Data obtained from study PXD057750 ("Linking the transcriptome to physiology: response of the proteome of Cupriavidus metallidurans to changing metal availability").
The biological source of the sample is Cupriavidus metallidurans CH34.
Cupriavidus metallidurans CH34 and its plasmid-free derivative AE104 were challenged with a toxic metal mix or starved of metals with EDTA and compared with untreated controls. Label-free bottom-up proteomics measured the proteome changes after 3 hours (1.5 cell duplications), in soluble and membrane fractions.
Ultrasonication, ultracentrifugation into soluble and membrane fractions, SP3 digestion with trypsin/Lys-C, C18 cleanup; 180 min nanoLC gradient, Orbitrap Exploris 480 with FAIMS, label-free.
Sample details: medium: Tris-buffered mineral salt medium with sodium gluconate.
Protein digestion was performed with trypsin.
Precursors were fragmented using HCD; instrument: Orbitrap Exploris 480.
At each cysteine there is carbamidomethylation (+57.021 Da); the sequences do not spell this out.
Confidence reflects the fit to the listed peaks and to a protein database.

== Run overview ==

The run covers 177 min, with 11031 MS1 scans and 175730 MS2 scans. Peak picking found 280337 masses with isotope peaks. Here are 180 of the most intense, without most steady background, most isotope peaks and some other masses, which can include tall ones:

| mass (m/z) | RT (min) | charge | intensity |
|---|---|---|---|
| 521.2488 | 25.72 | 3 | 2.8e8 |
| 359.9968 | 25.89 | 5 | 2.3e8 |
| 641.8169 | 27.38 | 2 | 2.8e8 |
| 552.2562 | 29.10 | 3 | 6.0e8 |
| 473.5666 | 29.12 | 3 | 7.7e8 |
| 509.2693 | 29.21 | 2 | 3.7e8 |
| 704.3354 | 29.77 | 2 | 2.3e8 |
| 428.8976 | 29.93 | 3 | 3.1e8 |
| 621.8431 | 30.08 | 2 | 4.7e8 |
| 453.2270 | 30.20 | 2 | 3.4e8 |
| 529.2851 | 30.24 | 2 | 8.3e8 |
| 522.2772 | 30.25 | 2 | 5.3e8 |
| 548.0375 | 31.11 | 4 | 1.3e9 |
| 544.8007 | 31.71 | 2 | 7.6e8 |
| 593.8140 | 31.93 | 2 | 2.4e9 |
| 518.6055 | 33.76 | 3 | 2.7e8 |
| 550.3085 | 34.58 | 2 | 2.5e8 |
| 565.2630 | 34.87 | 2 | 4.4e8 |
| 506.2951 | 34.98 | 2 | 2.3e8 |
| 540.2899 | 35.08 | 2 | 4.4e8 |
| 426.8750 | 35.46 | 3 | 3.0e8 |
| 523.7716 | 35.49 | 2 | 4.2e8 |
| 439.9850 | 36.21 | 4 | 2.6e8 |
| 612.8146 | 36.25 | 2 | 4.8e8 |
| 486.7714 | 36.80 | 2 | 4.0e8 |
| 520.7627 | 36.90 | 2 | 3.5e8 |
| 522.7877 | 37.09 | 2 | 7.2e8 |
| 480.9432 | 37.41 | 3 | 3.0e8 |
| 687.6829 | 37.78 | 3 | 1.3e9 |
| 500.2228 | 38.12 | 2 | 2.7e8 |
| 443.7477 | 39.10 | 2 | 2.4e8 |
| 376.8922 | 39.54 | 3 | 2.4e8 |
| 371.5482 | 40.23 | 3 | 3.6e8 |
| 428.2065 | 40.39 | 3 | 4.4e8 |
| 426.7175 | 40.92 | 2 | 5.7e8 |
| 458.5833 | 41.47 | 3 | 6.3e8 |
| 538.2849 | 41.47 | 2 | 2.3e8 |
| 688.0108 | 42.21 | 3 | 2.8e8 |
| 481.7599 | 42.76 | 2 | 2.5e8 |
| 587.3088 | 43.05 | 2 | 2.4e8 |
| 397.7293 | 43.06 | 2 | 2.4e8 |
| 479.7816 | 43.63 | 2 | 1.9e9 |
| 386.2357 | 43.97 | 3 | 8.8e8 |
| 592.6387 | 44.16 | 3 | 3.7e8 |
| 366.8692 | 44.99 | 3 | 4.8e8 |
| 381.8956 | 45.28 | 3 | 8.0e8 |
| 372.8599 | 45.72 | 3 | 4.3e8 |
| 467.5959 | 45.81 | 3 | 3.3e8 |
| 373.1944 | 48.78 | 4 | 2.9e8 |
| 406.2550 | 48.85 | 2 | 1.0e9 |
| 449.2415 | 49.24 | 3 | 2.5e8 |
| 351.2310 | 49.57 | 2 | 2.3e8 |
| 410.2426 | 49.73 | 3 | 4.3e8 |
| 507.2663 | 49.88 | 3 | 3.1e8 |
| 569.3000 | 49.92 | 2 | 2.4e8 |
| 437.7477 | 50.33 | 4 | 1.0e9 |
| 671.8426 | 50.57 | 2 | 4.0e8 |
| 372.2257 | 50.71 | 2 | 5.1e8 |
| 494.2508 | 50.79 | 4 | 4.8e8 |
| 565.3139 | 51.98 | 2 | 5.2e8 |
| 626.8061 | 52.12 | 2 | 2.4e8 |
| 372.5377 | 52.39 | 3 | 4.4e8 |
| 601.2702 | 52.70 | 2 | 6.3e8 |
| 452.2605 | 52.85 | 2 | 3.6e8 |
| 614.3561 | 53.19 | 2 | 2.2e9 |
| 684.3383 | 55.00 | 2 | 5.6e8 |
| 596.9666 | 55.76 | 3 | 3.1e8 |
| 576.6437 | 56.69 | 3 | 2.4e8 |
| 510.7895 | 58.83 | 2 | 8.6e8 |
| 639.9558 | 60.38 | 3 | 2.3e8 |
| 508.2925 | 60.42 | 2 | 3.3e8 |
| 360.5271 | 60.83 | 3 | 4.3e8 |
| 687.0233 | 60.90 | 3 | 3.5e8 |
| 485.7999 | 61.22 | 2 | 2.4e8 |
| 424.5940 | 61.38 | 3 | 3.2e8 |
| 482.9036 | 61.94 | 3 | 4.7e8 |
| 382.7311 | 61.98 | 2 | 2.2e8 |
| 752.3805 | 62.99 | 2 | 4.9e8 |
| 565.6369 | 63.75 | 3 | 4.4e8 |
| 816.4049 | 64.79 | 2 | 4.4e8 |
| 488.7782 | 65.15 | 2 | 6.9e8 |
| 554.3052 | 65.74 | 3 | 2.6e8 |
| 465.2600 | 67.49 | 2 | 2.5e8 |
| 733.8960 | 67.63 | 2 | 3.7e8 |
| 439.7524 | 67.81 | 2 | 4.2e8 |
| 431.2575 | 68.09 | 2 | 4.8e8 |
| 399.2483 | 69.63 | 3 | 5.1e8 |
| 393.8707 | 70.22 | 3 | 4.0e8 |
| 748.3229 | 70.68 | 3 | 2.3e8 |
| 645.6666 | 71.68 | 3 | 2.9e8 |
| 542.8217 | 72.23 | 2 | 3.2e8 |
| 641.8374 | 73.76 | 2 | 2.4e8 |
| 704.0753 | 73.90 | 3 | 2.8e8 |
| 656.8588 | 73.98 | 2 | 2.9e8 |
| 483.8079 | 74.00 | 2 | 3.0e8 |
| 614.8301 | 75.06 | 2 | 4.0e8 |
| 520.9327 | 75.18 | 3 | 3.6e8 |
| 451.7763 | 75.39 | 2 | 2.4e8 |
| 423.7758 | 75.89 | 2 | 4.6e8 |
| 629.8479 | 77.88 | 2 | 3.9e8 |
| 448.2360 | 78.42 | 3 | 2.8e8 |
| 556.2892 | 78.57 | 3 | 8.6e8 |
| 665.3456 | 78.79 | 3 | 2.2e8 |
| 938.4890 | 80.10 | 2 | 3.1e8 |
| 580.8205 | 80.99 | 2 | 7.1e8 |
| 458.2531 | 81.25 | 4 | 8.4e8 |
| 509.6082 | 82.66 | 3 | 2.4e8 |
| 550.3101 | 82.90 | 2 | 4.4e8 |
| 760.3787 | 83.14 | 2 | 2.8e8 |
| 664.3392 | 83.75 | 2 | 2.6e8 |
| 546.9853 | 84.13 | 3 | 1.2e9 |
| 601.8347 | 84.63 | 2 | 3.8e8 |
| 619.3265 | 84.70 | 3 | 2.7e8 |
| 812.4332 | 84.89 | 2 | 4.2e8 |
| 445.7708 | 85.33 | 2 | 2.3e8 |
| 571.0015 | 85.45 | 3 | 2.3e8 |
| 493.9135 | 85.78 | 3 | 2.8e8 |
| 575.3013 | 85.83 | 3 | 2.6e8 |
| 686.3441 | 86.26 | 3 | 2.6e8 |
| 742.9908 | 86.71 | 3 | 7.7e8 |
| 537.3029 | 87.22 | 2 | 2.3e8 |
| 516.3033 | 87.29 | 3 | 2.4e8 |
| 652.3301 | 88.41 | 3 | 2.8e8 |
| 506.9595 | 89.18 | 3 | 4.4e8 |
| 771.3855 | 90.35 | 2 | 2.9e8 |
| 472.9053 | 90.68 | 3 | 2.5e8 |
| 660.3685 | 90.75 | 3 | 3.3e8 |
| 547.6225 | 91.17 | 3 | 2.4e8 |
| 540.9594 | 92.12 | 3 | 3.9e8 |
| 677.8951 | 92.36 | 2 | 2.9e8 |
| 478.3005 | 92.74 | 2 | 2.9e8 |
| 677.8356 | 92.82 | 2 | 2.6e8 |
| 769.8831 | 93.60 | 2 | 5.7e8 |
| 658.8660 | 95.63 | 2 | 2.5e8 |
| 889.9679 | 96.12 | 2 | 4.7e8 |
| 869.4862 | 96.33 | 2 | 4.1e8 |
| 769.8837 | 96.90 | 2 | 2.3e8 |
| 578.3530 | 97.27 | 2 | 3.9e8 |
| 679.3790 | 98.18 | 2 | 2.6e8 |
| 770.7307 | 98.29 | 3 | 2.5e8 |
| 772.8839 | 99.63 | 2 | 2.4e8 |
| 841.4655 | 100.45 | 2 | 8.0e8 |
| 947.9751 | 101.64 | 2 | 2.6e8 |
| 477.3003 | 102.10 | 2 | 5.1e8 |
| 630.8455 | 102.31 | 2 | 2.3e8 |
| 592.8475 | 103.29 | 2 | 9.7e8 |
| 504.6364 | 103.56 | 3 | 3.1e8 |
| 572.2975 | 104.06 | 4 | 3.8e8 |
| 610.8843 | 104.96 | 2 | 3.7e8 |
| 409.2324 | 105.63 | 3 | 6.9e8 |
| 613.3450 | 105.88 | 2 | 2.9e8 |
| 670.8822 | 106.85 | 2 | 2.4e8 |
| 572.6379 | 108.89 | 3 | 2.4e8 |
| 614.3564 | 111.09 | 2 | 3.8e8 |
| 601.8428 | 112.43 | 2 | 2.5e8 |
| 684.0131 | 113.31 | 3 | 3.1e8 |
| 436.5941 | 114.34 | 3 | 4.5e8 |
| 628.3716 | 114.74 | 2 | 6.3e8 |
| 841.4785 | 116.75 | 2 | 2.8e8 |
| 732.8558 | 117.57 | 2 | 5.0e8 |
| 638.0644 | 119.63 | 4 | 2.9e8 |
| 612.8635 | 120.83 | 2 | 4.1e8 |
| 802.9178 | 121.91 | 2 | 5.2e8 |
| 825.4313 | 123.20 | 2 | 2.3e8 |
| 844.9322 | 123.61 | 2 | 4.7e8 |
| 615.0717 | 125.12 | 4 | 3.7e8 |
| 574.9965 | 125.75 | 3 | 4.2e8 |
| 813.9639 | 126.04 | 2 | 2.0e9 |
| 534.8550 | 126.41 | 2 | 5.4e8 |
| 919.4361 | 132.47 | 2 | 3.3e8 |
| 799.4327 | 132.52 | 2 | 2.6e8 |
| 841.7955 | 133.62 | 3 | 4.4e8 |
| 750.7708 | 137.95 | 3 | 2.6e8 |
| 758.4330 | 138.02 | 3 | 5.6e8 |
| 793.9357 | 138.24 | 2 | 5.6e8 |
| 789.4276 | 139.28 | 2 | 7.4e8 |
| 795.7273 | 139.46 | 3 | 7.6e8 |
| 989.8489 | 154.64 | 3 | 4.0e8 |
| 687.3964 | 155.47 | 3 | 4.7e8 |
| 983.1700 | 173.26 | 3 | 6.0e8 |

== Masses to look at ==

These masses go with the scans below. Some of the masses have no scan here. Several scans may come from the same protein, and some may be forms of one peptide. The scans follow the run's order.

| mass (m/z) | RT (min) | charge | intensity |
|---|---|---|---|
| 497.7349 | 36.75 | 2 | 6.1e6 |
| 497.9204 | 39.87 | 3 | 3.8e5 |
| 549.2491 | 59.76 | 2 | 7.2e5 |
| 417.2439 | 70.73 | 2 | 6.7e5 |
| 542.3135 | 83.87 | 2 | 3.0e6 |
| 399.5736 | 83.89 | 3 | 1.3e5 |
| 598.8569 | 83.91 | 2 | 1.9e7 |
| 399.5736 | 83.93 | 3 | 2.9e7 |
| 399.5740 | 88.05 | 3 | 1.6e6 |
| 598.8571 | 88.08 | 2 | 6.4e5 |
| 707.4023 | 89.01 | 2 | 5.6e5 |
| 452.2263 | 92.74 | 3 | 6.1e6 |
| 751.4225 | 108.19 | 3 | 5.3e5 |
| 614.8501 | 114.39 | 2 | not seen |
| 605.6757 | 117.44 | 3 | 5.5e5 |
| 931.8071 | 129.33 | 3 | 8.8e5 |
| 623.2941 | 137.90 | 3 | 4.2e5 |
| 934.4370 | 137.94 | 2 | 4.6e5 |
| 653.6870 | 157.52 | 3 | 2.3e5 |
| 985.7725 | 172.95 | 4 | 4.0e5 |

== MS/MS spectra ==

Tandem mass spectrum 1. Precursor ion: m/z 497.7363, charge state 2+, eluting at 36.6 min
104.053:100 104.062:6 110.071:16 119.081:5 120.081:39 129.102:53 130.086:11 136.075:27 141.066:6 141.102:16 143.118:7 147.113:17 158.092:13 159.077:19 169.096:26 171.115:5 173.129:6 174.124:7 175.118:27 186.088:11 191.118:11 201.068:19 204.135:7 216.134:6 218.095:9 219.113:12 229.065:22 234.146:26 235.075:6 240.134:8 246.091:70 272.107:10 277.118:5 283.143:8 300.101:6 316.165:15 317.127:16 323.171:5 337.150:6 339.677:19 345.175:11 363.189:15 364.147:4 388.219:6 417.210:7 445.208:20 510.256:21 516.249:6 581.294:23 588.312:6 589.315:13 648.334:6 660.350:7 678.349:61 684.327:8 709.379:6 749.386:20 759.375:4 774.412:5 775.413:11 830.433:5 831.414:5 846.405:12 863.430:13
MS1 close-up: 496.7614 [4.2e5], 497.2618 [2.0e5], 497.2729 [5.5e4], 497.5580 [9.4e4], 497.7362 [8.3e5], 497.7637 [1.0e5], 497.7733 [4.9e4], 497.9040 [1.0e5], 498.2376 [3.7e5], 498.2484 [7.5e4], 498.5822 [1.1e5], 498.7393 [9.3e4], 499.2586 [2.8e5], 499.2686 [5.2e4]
Best match: MNAPAFESK
Match probability: 0.99
Next best: none found
Source protein: D-glycero-beta-D-manno-heptose 1-phosphate adenylyltransferase (hldC, Q1LSB4)
Assigned peaks:
147.113: y1
234.146: y2
363.189: y3
510.256: y4
581.294: y5
678.349: y6
339.677: y6^2
749.386: y7
863.430: y8
246.091: b2
317.127: b3
129.102: y1-H2O
130.086: y1-NH3
216.134: y2-H2O
345.175: y3-H2O
846.405: y8-NH3
229.065: b2-NH3
300.101: b3-NH3
218.095: a2
141.102: internal-AP-CO
158.092: internal-NA-CO
169.096: internal-AP
186.088: internal-NA
191.118: internal-AF-CO
219.113: internal-AF
240.134: internal-APA
277.118: internal-FE
283.143: internal-NAP
316.165: internal-PAF
445.208: internal-PAFE
104.053: imm. M
120.081: imm. F

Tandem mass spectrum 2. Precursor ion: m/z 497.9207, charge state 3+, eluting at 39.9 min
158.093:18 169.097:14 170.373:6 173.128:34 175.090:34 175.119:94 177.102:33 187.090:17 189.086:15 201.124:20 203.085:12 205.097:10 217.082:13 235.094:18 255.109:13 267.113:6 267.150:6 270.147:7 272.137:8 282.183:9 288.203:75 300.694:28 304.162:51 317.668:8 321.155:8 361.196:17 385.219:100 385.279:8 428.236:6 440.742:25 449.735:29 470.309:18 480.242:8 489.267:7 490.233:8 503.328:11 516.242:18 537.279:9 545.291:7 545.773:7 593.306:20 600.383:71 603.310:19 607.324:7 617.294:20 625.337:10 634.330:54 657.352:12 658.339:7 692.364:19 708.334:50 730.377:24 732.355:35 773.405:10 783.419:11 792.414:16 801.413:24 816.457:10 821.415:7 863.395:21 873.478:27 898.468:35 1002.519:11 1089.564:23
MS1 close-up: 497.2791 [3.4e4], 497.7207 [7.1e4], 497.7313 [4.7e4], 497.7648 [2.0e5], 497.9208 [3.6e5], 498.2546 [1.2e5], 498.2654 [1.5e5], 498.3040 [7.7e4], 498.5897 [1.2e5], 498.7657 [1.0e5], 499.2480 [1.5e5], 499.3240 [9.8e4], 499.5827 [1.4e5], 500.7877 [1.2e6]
Best match: MASLSEGTDPSLKR
Match probability: 0.99
Next best: none found
Source protein: Enoyl-CoA hydratase/isomerase (Rmet_5431, Q1LC36)
Assigned peaks:
175.119: y1
503.328: y4
600.383: y5
300.694: y5^2
816.457: y7
873.478: y8
1002.519: y9
203.085: b2
490.233: b5
158.093: y1-NH3
428.236: y8-H2O^2
593.306: y11-NH3^2
175.090: a2

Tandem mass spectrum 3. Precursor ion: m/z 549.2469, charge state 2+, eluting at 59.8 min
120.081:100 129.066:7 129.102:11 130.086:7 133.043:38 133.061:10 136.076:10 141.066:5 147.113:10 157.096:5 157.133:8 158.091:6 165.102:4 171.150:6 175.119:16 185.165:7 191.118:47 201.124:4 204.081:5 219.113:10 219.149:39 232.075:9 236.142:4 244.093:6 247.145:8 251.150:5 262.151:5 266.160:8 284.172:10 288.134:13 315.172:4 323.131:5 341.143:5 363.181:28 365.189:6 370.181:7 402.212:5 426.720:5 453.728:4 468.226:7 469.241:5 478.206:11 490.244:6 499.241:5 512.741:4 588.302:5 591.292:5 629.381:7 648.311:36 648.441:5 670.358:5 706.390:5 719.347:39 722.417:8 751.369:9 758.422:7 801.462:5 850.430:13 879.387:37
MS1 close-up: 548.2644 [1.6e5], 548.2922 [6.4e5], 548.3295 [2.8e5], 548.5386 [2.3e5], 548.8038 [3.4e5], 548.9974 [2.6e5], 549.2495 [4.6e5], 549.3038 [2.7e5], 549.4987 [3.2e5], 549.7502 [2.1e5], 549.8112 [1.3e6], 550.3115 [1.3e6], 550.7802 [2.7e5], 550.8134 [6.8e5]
Best match: AFCAGLDMGR
Match probability: 0.99
Next best: none found
Source protein: Enoyl-CoA hydratase/isomerase (Rmet_5431, Q1LC36)
Assigned peaks:
175.119: y1
363.181: y3
478.206: y4
591.292: y5
648.311: y6
719.347: y7
879.387: y8
219.113: b2
158.091: y1-NH3
191.118: a2
129.066: internal-AG
204.081: internal-CA-CO
232.075: internal-CA
120.081: imm. F
133.043: imm. C(cam)

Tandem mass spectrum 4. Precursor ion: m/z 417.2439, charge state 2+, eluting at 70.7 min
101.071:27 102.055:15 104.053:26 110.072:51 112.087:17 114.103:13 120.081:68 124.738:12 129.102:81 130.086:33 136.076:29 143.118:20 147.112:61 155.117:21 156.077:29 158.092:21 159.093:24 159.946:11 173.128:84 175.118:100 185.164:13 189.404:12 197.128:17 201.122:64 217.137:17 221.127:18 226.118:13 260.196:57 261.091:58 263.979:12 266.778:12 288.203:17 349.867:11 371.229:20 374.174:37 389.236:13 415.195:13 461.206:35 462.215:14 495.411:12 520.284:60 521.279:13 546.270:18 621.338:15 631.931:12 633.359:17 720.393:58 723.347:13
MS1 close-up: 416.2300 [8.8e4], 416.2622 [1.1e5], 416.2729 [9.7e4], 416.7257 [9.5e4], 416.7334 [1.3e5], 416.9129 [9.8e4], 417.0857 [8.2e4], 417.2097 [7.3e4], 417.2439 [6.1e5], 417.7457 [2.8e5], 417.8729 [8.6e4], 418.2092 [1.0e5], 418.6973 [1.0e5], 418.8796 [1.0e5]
Best match: LSIMEIK
Match probability: 0.99
Next best: none found
Source protein: Enoyl-CoA hydratase/isomerase (Rmet_5431, Q1LC36)
Assigned peaks:
147.112: y1
260.196: y2
389.236: y3
520.284: y4
633.359: y5
720.393: y6
201.122: b2
129.102: y1-H2O
130.086: y1-NH3
371.229: y3-H2O
173.128: a2
374.174: internal-IME
461.206: internal-SIME
102.055: imm. E
104.053: imm. M

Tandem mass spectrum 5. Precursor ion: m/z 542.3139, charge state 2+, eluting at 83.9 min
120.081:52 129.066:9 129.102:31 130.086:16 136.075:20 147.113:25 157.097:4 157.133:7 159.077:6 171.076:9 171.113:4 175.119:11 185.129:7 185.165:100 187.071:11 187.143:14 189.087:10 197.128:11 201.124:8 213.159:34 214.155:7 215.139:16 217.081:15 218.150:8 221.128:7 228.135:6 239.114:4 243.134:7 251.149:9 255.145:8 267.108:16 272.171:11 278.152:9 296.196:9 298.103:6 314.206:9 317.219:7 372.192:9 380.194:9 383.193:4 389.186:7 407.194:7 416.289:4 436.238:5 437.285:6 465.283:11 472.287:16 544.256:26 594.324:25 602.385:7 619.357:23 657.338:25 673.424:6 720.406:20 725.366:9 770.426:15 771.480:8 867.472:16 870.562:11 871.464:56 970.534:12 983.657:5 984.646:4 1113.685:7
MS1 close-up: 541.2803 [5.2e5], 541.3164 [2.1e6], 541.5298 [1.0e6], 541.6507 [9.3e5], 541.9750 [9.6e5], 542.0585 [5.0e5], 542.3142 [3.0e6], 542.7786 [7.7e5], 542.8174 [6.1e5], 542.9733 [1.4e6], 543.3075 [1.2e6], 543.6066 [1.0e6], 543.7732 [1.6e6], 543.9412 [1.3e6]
Best match: LVTLLHEMK
Match probability: 0.99
Next best: none found
Source protein: Acetyl-CoA acetyltransferase (Acetoacetyl-CoA thiolase) (phaA, Q1LNN6)
Assigned peaks:
147.113: y1
278.152: y2
407.194: y3
544.256: y4
657.338: y5
770.426: y6
871.464: y7
436.238: y7^2
970.534: y8
213.159: b2
314.206: b3
129.102: y1-H2O
130.086: y1-NH3
389.186: y3-H2O
296.196: b3-H2O
185.165: a2
380.194: internal-LHE
465.283: internal-TLLH

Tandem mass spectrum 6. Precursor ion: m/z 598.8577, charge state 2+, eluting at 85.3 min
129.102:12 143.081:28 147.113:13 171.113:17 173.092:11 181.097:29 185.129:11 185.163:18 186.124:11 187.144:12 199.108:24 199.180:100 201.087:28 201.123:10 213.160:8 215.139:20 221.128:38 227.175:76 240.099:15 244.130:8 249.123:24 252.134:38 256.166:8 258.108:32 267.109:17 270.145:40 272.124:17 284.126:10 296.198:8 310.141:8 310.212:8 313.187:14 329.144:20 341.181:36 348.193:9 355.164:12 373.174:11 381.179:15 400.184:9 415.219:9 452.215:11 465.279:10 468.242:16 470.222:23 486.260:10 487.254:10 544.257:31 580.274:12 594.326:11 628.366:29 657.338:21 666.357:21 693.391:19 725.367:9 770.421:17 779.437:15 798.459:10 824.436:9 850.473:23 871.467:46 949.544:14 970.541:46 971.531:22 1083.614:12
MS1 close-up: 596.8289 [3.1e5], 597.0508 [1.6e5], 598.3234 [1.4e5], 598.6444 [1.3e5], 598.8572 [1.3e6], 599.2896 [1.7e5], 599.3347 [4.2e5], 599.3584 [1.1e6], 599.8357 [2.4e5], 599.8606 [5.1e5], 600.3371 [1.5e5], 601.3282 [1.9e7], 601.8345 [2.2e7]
Against scan 5, this peptide measures about 113.09 Da heavier. Shared peaks include that scan's y1, y4, y5, y6, y7 and y8.
Best match: ILVTLLHEMK
Match probability: 0.99
Next best: none found
Source protein: Acetyl-CoA acetyltransferase (Acetoacetyl-CoA thiolase) (phaA, Q1LNN6)
Assigned peaks:
147.113: y1
544.257: y4
657.338: y5
770.421: y6
871.467: y7
970.541: y8
1083.614: y9
227.175: b2
129.102: y1-H2O
199.180: a2
465.279: internal-TLLH

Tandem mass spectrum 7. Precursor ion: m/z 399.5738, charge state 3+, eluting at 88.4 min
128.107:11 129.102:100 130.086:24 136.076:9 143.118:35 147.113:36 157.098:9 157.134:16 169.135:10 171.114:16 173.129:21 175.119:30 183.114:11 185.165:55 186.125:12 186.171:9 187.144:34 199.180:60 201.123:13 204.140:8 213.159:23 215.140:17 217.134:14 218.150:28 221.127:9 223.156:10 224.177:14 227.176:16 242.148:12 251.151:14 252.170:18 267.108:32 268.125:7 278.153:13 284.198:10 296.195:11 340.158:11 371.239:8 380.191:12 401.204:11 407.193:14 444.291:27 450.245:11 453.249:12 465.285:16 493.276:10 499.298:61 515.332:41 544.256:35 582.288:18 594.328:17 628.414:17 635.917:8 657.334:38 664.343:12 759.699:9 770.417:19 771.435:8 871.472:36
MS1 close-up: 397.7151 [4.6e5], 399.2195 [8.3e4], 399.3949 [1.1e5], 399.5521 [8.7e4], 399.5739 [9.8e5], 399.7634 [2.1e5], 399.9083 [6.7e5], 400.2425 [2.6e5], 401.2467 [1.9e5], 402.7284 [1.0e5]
Same neutral mass as scan 6, in a different charge state, but 3 min later. Recurring here: scan 6's b2, y1, y4, y5, y6 and y7.
Best match: ILVTLLHEMK
Match probability: 0.99
Next best: none found
Source protein: Acetyl-CoA acetyltransferase (Acetoacetyl-CoA thiolase) (phaA, Q1LNN6)
Assigned peaks:
147.113: y1
278.153: y2
407.193: y3
544.256: y4
657.334: y5
770.417: y6
871.472: y7
227.176: b2
129.102: y1-H2O
130.086: y1-NH3
199.180: a2
380.191: internal-LHE
465.285: internal-TLLH
493.276: internal-LLHE
Likely interfering peptide: GLLALVGR (2+, m/z 399.76): b2 171.114, y1 175.119, b3 284.198, y4 444.291, y5 515.332, y6 628.414

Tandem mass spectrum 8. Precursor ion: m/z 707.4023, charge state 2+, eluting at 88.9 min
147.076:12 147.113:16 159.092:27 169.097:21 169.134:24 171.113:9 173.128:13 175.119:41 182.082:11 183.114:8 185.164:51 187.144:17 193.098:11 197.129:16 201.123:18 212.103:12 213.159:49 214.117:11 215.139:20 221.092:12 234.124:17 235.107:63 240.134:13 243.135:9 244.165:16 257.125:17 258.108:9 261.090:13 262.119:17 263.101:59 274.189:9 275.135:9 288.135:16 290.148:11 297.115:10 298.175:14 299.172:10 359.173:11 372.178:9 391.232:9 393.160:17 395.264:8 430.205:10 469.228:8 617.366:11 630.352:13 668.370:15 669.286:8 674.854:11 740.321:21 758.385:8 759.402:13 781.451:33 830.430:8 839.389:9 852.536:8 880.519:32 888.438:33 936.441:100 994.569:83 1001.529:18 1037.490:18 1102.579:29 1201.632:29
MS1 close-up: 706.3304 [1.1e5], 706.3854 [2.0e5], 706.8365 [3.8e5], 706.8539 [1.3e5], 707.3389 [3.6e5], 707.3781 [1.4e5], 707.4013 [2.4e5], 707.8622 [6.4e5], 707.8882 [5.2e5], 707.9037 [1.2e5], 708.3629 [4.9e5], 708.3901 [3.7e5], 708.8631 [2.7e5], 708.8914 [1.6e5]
Best match: IVVTIEEGVAEVR
Match probability: 0.99
Next best: none found
Source protein: Enoyl-CoA hydratase/isomerase (Rmet_5431, Q1LC36)
Assigned peaks:
175.119: y1
274.189: y2
630.352: y6
759.402: y7
888.438: y8
1001.529: y9
1102.579: y10
1201.632: y11
213.159: b2
395.264: b4-H2O
185.164: a2
372.178: internal-IEE
Likely interfering peptide: DFLTPVASYEDR (2+, m/z 706.84): b2 263.101, y2 290.148, y5 669.286, y6 740.321, y7 839.389, y8 936.441, y9 1037.490

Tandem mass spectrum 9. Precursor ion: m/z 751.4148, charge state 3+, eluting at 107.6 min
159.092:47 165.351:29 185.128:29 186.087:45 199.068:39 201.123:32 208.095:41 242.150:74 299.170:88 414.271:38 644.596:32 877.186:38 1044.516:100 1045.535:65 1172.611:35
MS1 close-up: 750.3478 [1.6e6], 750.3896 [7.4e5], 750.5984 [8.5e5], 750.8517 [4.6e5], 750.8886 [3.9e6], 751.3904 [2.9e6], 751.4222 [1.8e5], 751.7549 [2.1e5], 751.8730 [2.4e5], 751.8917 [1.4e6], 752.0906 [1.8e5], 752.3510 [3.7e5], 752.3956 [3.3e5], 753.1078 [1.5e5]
Best match: LQGLAIGQIWKPDTTDTPVAK
Match probability: 0.90
Next best: none found
Source protein: Protein translocase subunit SecD (secD, Q1LJ57)
Assigned peaks:
414.271: y4
1044.516: y10
1172.611: y11
242.150: b2
299.170: b3
201.123: y2-NH3
185.128: internal-LA
186.087: internal-QG
159.092: imm. W

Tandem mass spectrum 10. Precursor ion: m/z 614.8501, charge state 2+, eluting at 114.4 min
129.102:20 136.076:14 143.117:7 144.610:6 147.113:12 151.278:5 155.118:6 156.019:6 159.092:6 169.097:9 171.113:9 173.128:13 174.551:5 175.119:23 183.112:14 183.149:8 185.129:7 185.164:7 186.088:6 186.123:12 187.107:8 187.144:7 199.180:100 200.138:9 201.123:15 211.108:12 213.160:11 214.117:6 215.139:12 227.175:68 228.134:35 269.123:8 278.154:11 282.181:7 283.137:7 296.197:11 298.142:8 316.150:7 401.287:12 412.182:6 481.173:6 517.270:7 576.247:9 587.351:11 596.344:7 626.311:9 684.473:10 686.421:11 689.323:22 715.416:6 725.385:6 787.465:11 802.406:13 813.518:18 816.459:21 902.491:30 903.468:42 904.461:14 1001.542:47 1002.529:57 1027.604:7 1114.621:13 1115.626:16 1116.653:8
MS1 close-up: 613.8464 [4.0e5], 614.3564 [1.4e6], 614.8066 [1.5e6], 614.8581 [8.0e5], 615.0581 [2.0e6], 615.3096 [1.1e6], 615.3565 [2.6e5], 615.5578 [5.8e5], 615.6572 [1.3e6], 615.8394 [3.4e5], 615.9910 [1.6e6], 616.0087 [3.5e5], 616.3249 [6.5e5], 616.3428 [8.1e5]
Relative to scan 6, the neutral mass is about 31.98 Da heavier. Shared peaks include scan 6's b2 and y1. Moved by the same mass: scan 6's y4 to 576.247, y5 to 689.323, y6 to 802.406, y7 to 903.468, y8 to 1002.529.
Best match: ILVTLLHEM(+31.99)K
Match probability: 0.70
Next best: none found
Source protein: Acetyl-CoA acetyltransferase (Acetoacetyl-CoA thiolase) (phaA, Q1LNN6), if the peptide is right
Assigned peaks:
147.113: y1
576.247: y4
689.323: y5
802.406: y6
903.468: y7
1002.529: y8
1115.626: y9
227.175: b2
129.102: y1-H2O
199.180: a2

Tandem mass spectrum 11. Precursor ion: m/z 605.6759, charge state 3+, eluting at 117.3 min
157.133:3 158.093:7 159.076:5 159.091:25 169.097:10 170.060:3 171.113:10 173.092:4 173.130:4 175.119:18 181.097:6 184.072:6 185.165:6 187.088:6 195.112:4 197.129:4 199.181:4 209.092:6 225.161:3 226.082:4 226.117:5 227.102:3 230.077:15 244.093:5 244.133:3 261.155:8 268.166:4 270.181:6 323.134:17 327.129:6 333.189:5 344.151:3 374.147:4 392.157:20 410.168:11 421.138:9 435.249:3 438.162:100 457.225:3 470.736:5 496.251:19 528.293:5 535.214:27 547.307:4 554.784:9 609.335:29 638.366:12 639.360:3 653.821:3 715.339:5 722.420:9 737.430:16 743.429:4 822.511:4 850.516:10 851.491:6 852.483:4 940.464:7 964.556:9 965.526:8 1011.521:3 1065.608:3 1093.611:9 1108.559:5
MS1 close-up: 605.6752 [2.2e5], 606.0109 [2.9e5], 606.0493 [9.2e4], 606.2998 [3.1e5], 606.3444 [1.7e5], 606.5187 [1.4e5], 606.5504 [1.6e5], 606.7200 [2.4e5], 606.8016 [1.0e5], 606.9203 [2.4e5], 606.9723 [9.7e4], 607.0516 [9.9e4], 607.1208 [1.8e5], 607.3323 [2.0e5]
Best match: GLVRPDVLNELIYTGR
Match probability: 0.99
Next best: none found
Source protein: Enoyl-CoA hydratase/isomerase (Rmet_5431, Q1LC36)
Assigned peaks:
175.119: y1
333.189: y3
496.251: y4
609.335: y5
722.420: y6
171.113: b2
270.181: b3
638.366: b6
737.430: b7
850.516: b8
964.556: b9
547.307: b10^2
158.093: y1-NH3

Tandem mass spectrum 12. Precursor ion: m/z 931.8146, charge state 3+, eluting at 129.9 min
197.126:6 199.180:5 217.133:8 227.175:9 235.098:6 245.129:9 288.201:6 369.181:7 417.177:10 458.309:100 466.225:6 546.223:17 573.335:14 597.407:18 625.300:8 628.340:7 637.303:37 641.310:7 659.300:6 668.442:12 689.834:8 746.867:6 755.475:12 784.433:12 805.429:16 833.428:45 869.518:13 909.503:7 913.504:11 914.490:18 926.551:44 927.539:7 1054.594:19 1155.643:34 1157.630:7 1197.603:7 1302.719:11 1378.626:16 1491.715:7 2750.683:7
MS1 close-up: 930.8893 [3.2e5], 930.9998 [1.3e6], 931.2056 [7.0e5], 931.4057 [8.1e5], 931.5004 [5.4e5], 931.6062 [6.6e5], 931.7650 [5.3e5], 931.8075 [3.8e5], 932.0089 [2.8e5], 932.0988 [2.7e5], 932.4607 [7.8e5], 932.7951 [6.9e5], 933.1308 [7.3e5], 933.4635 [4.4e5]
Best match: NPRPGDPVPFGDELFTQGNSAPVLLR
Match probability: 0.99
Next best: none found
Source protein: Protein translocase subunit SecD (secD, Q1LJ57)
Assigned peaks:
288.201: y2
597.407: y5
668.442: y6
755.475: y7
869.518: y8
926.551: y9
1054.594: y10
1155.643: y11
1302.719: y12
637.303: b6
833.428: b8
625.300: b12^2
1378.626: b13
1491.715: b14
909.503: y9-NH3
805.429: a8
197.126: internal-PV
199.180: internal-LL-CO
217.133: internal-PF-CO
227.175: internal-LL
245.129: internal-PF
417.177: internal-PFGD
466.225: internal-PGDPV
659.300: internal-PFGDEL

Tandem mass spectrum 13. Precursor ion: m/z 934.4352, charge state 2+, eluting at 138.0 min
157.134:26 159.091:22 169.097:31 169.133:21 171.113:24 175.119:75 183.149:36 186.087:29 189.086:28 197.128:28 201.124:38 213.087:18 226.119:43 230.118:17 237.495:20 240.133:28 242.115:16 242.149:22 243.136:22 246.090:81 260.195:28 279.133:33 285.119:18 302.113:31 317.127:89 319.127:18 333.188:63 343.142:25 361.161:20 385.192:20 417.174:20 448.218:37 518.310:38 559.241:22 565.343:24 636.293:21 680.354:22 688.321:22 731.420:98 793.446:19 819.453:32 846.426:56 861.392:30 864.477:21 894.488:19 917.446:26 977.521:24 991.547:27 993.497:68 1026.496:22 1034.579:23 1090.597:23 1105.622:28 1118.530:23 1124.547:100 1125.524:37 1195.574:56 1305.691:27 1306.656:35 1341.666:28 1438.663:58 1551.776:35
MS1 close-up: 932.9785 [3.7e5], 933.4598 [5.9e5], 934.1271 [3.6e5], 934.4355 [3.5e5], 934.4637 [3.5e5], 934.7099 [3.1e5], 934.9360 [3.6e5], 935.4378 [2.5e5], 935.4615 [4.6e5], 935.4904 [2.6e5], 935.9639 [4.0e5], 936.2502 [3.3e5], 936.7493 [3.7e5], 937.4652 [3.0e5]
Best match: MNALDQAMFDALVDTGR
Match probability: 0.99
Next best: none found
Source protein: Enoyl-CoA hydratase/isomerase (Rmet_5431, Q1LC36)
Assigned peaks:
175.119: y1
333.188: y3
448.218: y4
846.426: y8
993.497: y9
1124.547: y10
1195.574: y11
1438.663: y13
246.090: b2
317.127: b3

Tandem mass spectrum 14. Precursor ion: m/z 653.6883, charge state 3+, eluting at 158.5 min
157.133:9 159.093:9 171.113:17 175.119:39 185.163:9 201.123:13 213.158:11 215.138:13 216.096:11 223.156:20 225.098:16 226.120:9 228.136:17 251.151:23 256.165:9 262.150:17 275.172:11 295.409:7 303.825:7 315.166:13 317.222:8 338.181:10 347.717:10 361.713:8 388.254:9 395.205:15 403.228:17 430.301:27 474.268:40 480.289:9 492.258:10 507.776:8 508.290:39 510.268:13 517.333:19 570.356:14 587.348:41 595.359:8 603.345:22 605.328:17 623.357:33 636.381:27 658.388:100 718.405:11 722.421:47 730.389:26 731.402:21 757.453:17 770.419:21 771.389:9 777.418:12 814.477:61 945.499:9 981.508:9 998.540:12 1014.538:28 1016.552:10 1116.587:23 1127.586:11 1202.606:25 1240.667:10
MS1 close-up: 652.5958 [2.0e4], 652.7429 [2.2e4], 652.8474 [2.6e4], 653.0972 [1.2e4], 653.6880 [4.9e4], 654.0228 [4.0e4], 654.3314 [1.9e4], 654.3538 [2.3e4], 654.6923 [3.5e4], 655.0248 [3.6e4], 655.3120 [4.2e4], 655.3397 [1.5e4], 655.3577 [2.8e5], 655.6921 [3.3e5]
Best match: KGLASLCIGGGMGVALAVER
Match probability: 0.99
Next best: none found
Source protein: Acetyl-CoA acetyltransferase (Acetoacetyl-CoA thiolase) (phaA, Q1LNN6)
Assigned peaks:
175.119: y1
403.228: y3
474.268: y4
587.348: y5
658.388: y6
757.453: y7
814.477: y8
1116.587: y12
570.356: b6
730.389: b7
1014.538: b11
507.776: b11^2
1202.606: b13
1127.586: b12-H2O
171.113: internal-GL
201.123: internal-SL
228.136: internal-IGG
256.165: internal-ALA

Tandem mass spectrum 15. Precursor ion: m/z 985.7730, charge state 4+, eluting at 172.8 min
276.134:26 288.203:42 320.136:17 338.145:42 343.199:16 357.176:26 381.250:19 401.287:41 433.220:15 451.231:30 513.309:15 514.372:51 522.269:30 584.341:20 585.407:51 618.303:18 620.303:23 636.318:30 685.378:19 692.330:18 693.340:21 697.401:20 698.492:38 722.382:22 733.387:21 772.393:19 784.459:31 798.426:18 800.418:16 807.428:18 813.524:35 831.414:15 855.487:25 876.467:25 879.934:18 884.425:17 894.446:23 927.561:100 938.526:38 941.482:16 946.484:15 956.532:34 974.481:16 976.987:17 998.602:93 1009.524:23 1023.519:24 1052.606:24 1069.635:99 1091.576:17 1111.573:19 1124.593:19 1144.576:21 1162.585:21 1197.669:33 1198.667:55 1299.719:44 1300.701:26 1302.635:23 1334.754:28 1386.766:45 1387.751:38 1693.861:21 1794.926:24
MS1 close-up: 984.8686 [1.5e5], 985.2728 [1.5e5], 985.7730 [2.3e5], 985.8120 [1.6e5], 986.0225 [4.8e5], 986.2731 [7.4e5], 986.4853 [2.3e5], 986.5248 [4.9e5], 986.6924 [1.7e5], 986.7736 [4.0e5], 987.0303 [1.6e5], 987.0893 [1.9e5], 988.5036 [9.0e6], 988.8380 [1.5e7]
Best match: GKGEVLTVATIQSELGSSFQITGSYSTEAANDLALLLR
Match probability: 0.99
Next best: none found
Source protein: Protein translocase subunit SecD (secD, Q1LJ57)
Assigned peaks:
288.203: y2
401.287: y3
514.372: y4
585.407: y5
698.492: y6
813.524: y7
927.561: y8
998.602: y9
1198.667: y11
1299.719: y12
1386.766: y13
1693.861: y16
1794.926: y17
584.341: b6
685.378: b7
343.199: b7^2
784.459: b8
855.487: b9
956.532: b10
1069.635: b11
1197.669: b12
1009.524: y19-H2O^2
938.526: b10-H2O
1052.606: b11-NH3
276.134: internal-FQ

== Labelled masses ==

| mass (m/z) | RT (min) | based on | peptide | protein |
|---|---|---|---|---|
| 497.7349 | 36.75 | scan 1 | MNAPAFESK | hldC |
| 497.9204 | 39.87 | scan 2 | MASLSEGTDPSLKR | Enoyl-CoA hydratase/isomerase (Q1LC36) |
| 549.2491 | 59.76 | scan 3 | AFCAGLDMGR | Enoyl-CoA hydratase/isomerase (Q1LC36) |
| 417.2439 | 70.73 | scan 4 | LSIMEIK | Enoyl-CoA hydratase/isomerase (Q1LC36) |
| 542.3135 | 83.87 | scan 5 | LVTLLHEMK | phaA |
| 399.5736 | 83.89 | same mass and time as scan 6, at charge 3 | ILVTLLHEMK | phaA |
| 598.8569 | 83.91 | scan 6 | ILVTLLHEMK | phaA |
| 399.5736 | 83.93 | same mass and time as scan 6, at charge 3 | ILVTLLHEMK | phaA |
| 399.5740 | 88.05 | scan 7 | ILVTLLHEMK | phaA |
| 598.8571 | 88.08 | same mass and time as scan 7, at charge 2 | ILVTLLHEMK | phaA |
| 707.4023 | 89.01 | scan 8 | IVVTIEEGVAEVR | Enoyl-CoA hydratase/isomerase (Q1LC36) |
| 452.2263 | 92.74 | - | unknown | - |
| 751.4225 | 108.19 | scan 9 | LQGLAIGQIWKPDTTDTPVAK | secD |
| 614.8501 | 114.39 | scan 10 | ILVTLLHEM(+31.99)K (uncertain) | phaA, if the peptide is right |
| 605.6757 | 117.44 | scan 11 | GLVRPDVLNELIYTGR | Enoyl-CoA hydratase/isomerase (Q1LC36) |
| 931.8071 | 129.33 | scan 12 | NPRPGDPVPFGDELFTQGNSAPVLLR | secD |
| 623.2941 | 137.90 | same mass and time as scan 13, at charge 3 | MNALDQAMFDALVDTGR | Enoyl-CoA hydratase/isomerase (Q1LC36) |
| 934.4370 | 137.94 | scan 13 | MNALDQAMFDALVDTGR | Enoyl-CoA hydratase/isomerase (Q1LC36) |
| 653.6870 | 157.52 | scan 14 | KGLASLCIGGGMGVALAVER | phaA |
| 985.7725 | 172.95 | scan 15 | GKGEVLTVATIQSELGSSFQITGSYSTEAANDLALLLR | secD |

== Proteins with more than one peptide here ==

- Scans 2, 3, 4, 8, 11 and 13: 6 peptides of Enoyl-CoA hydratase/isomerase (Rmet_5431, Q1LC36). These scans cover residues 18-30, 37-53, 72-95, 153-159 and 174-189 of its 280 residues.
- Scans 5, 6, 7 and 14: 3 peptides of Acetyl-CoA acetyltransferase (Acetoacetyl-CoA thiolase) (phaA, Q1LNN6). These scans cover residues 358-367 and 373-392 of its 393 residues. Scan 10 may belong here too.
- Scans 9, 12 and 15: 3 peptides of Protein translocase subunit SecD (secD, Q1LJ57). These scans cover residues 312-337, 394-431 and 616-636 of its 636 residues.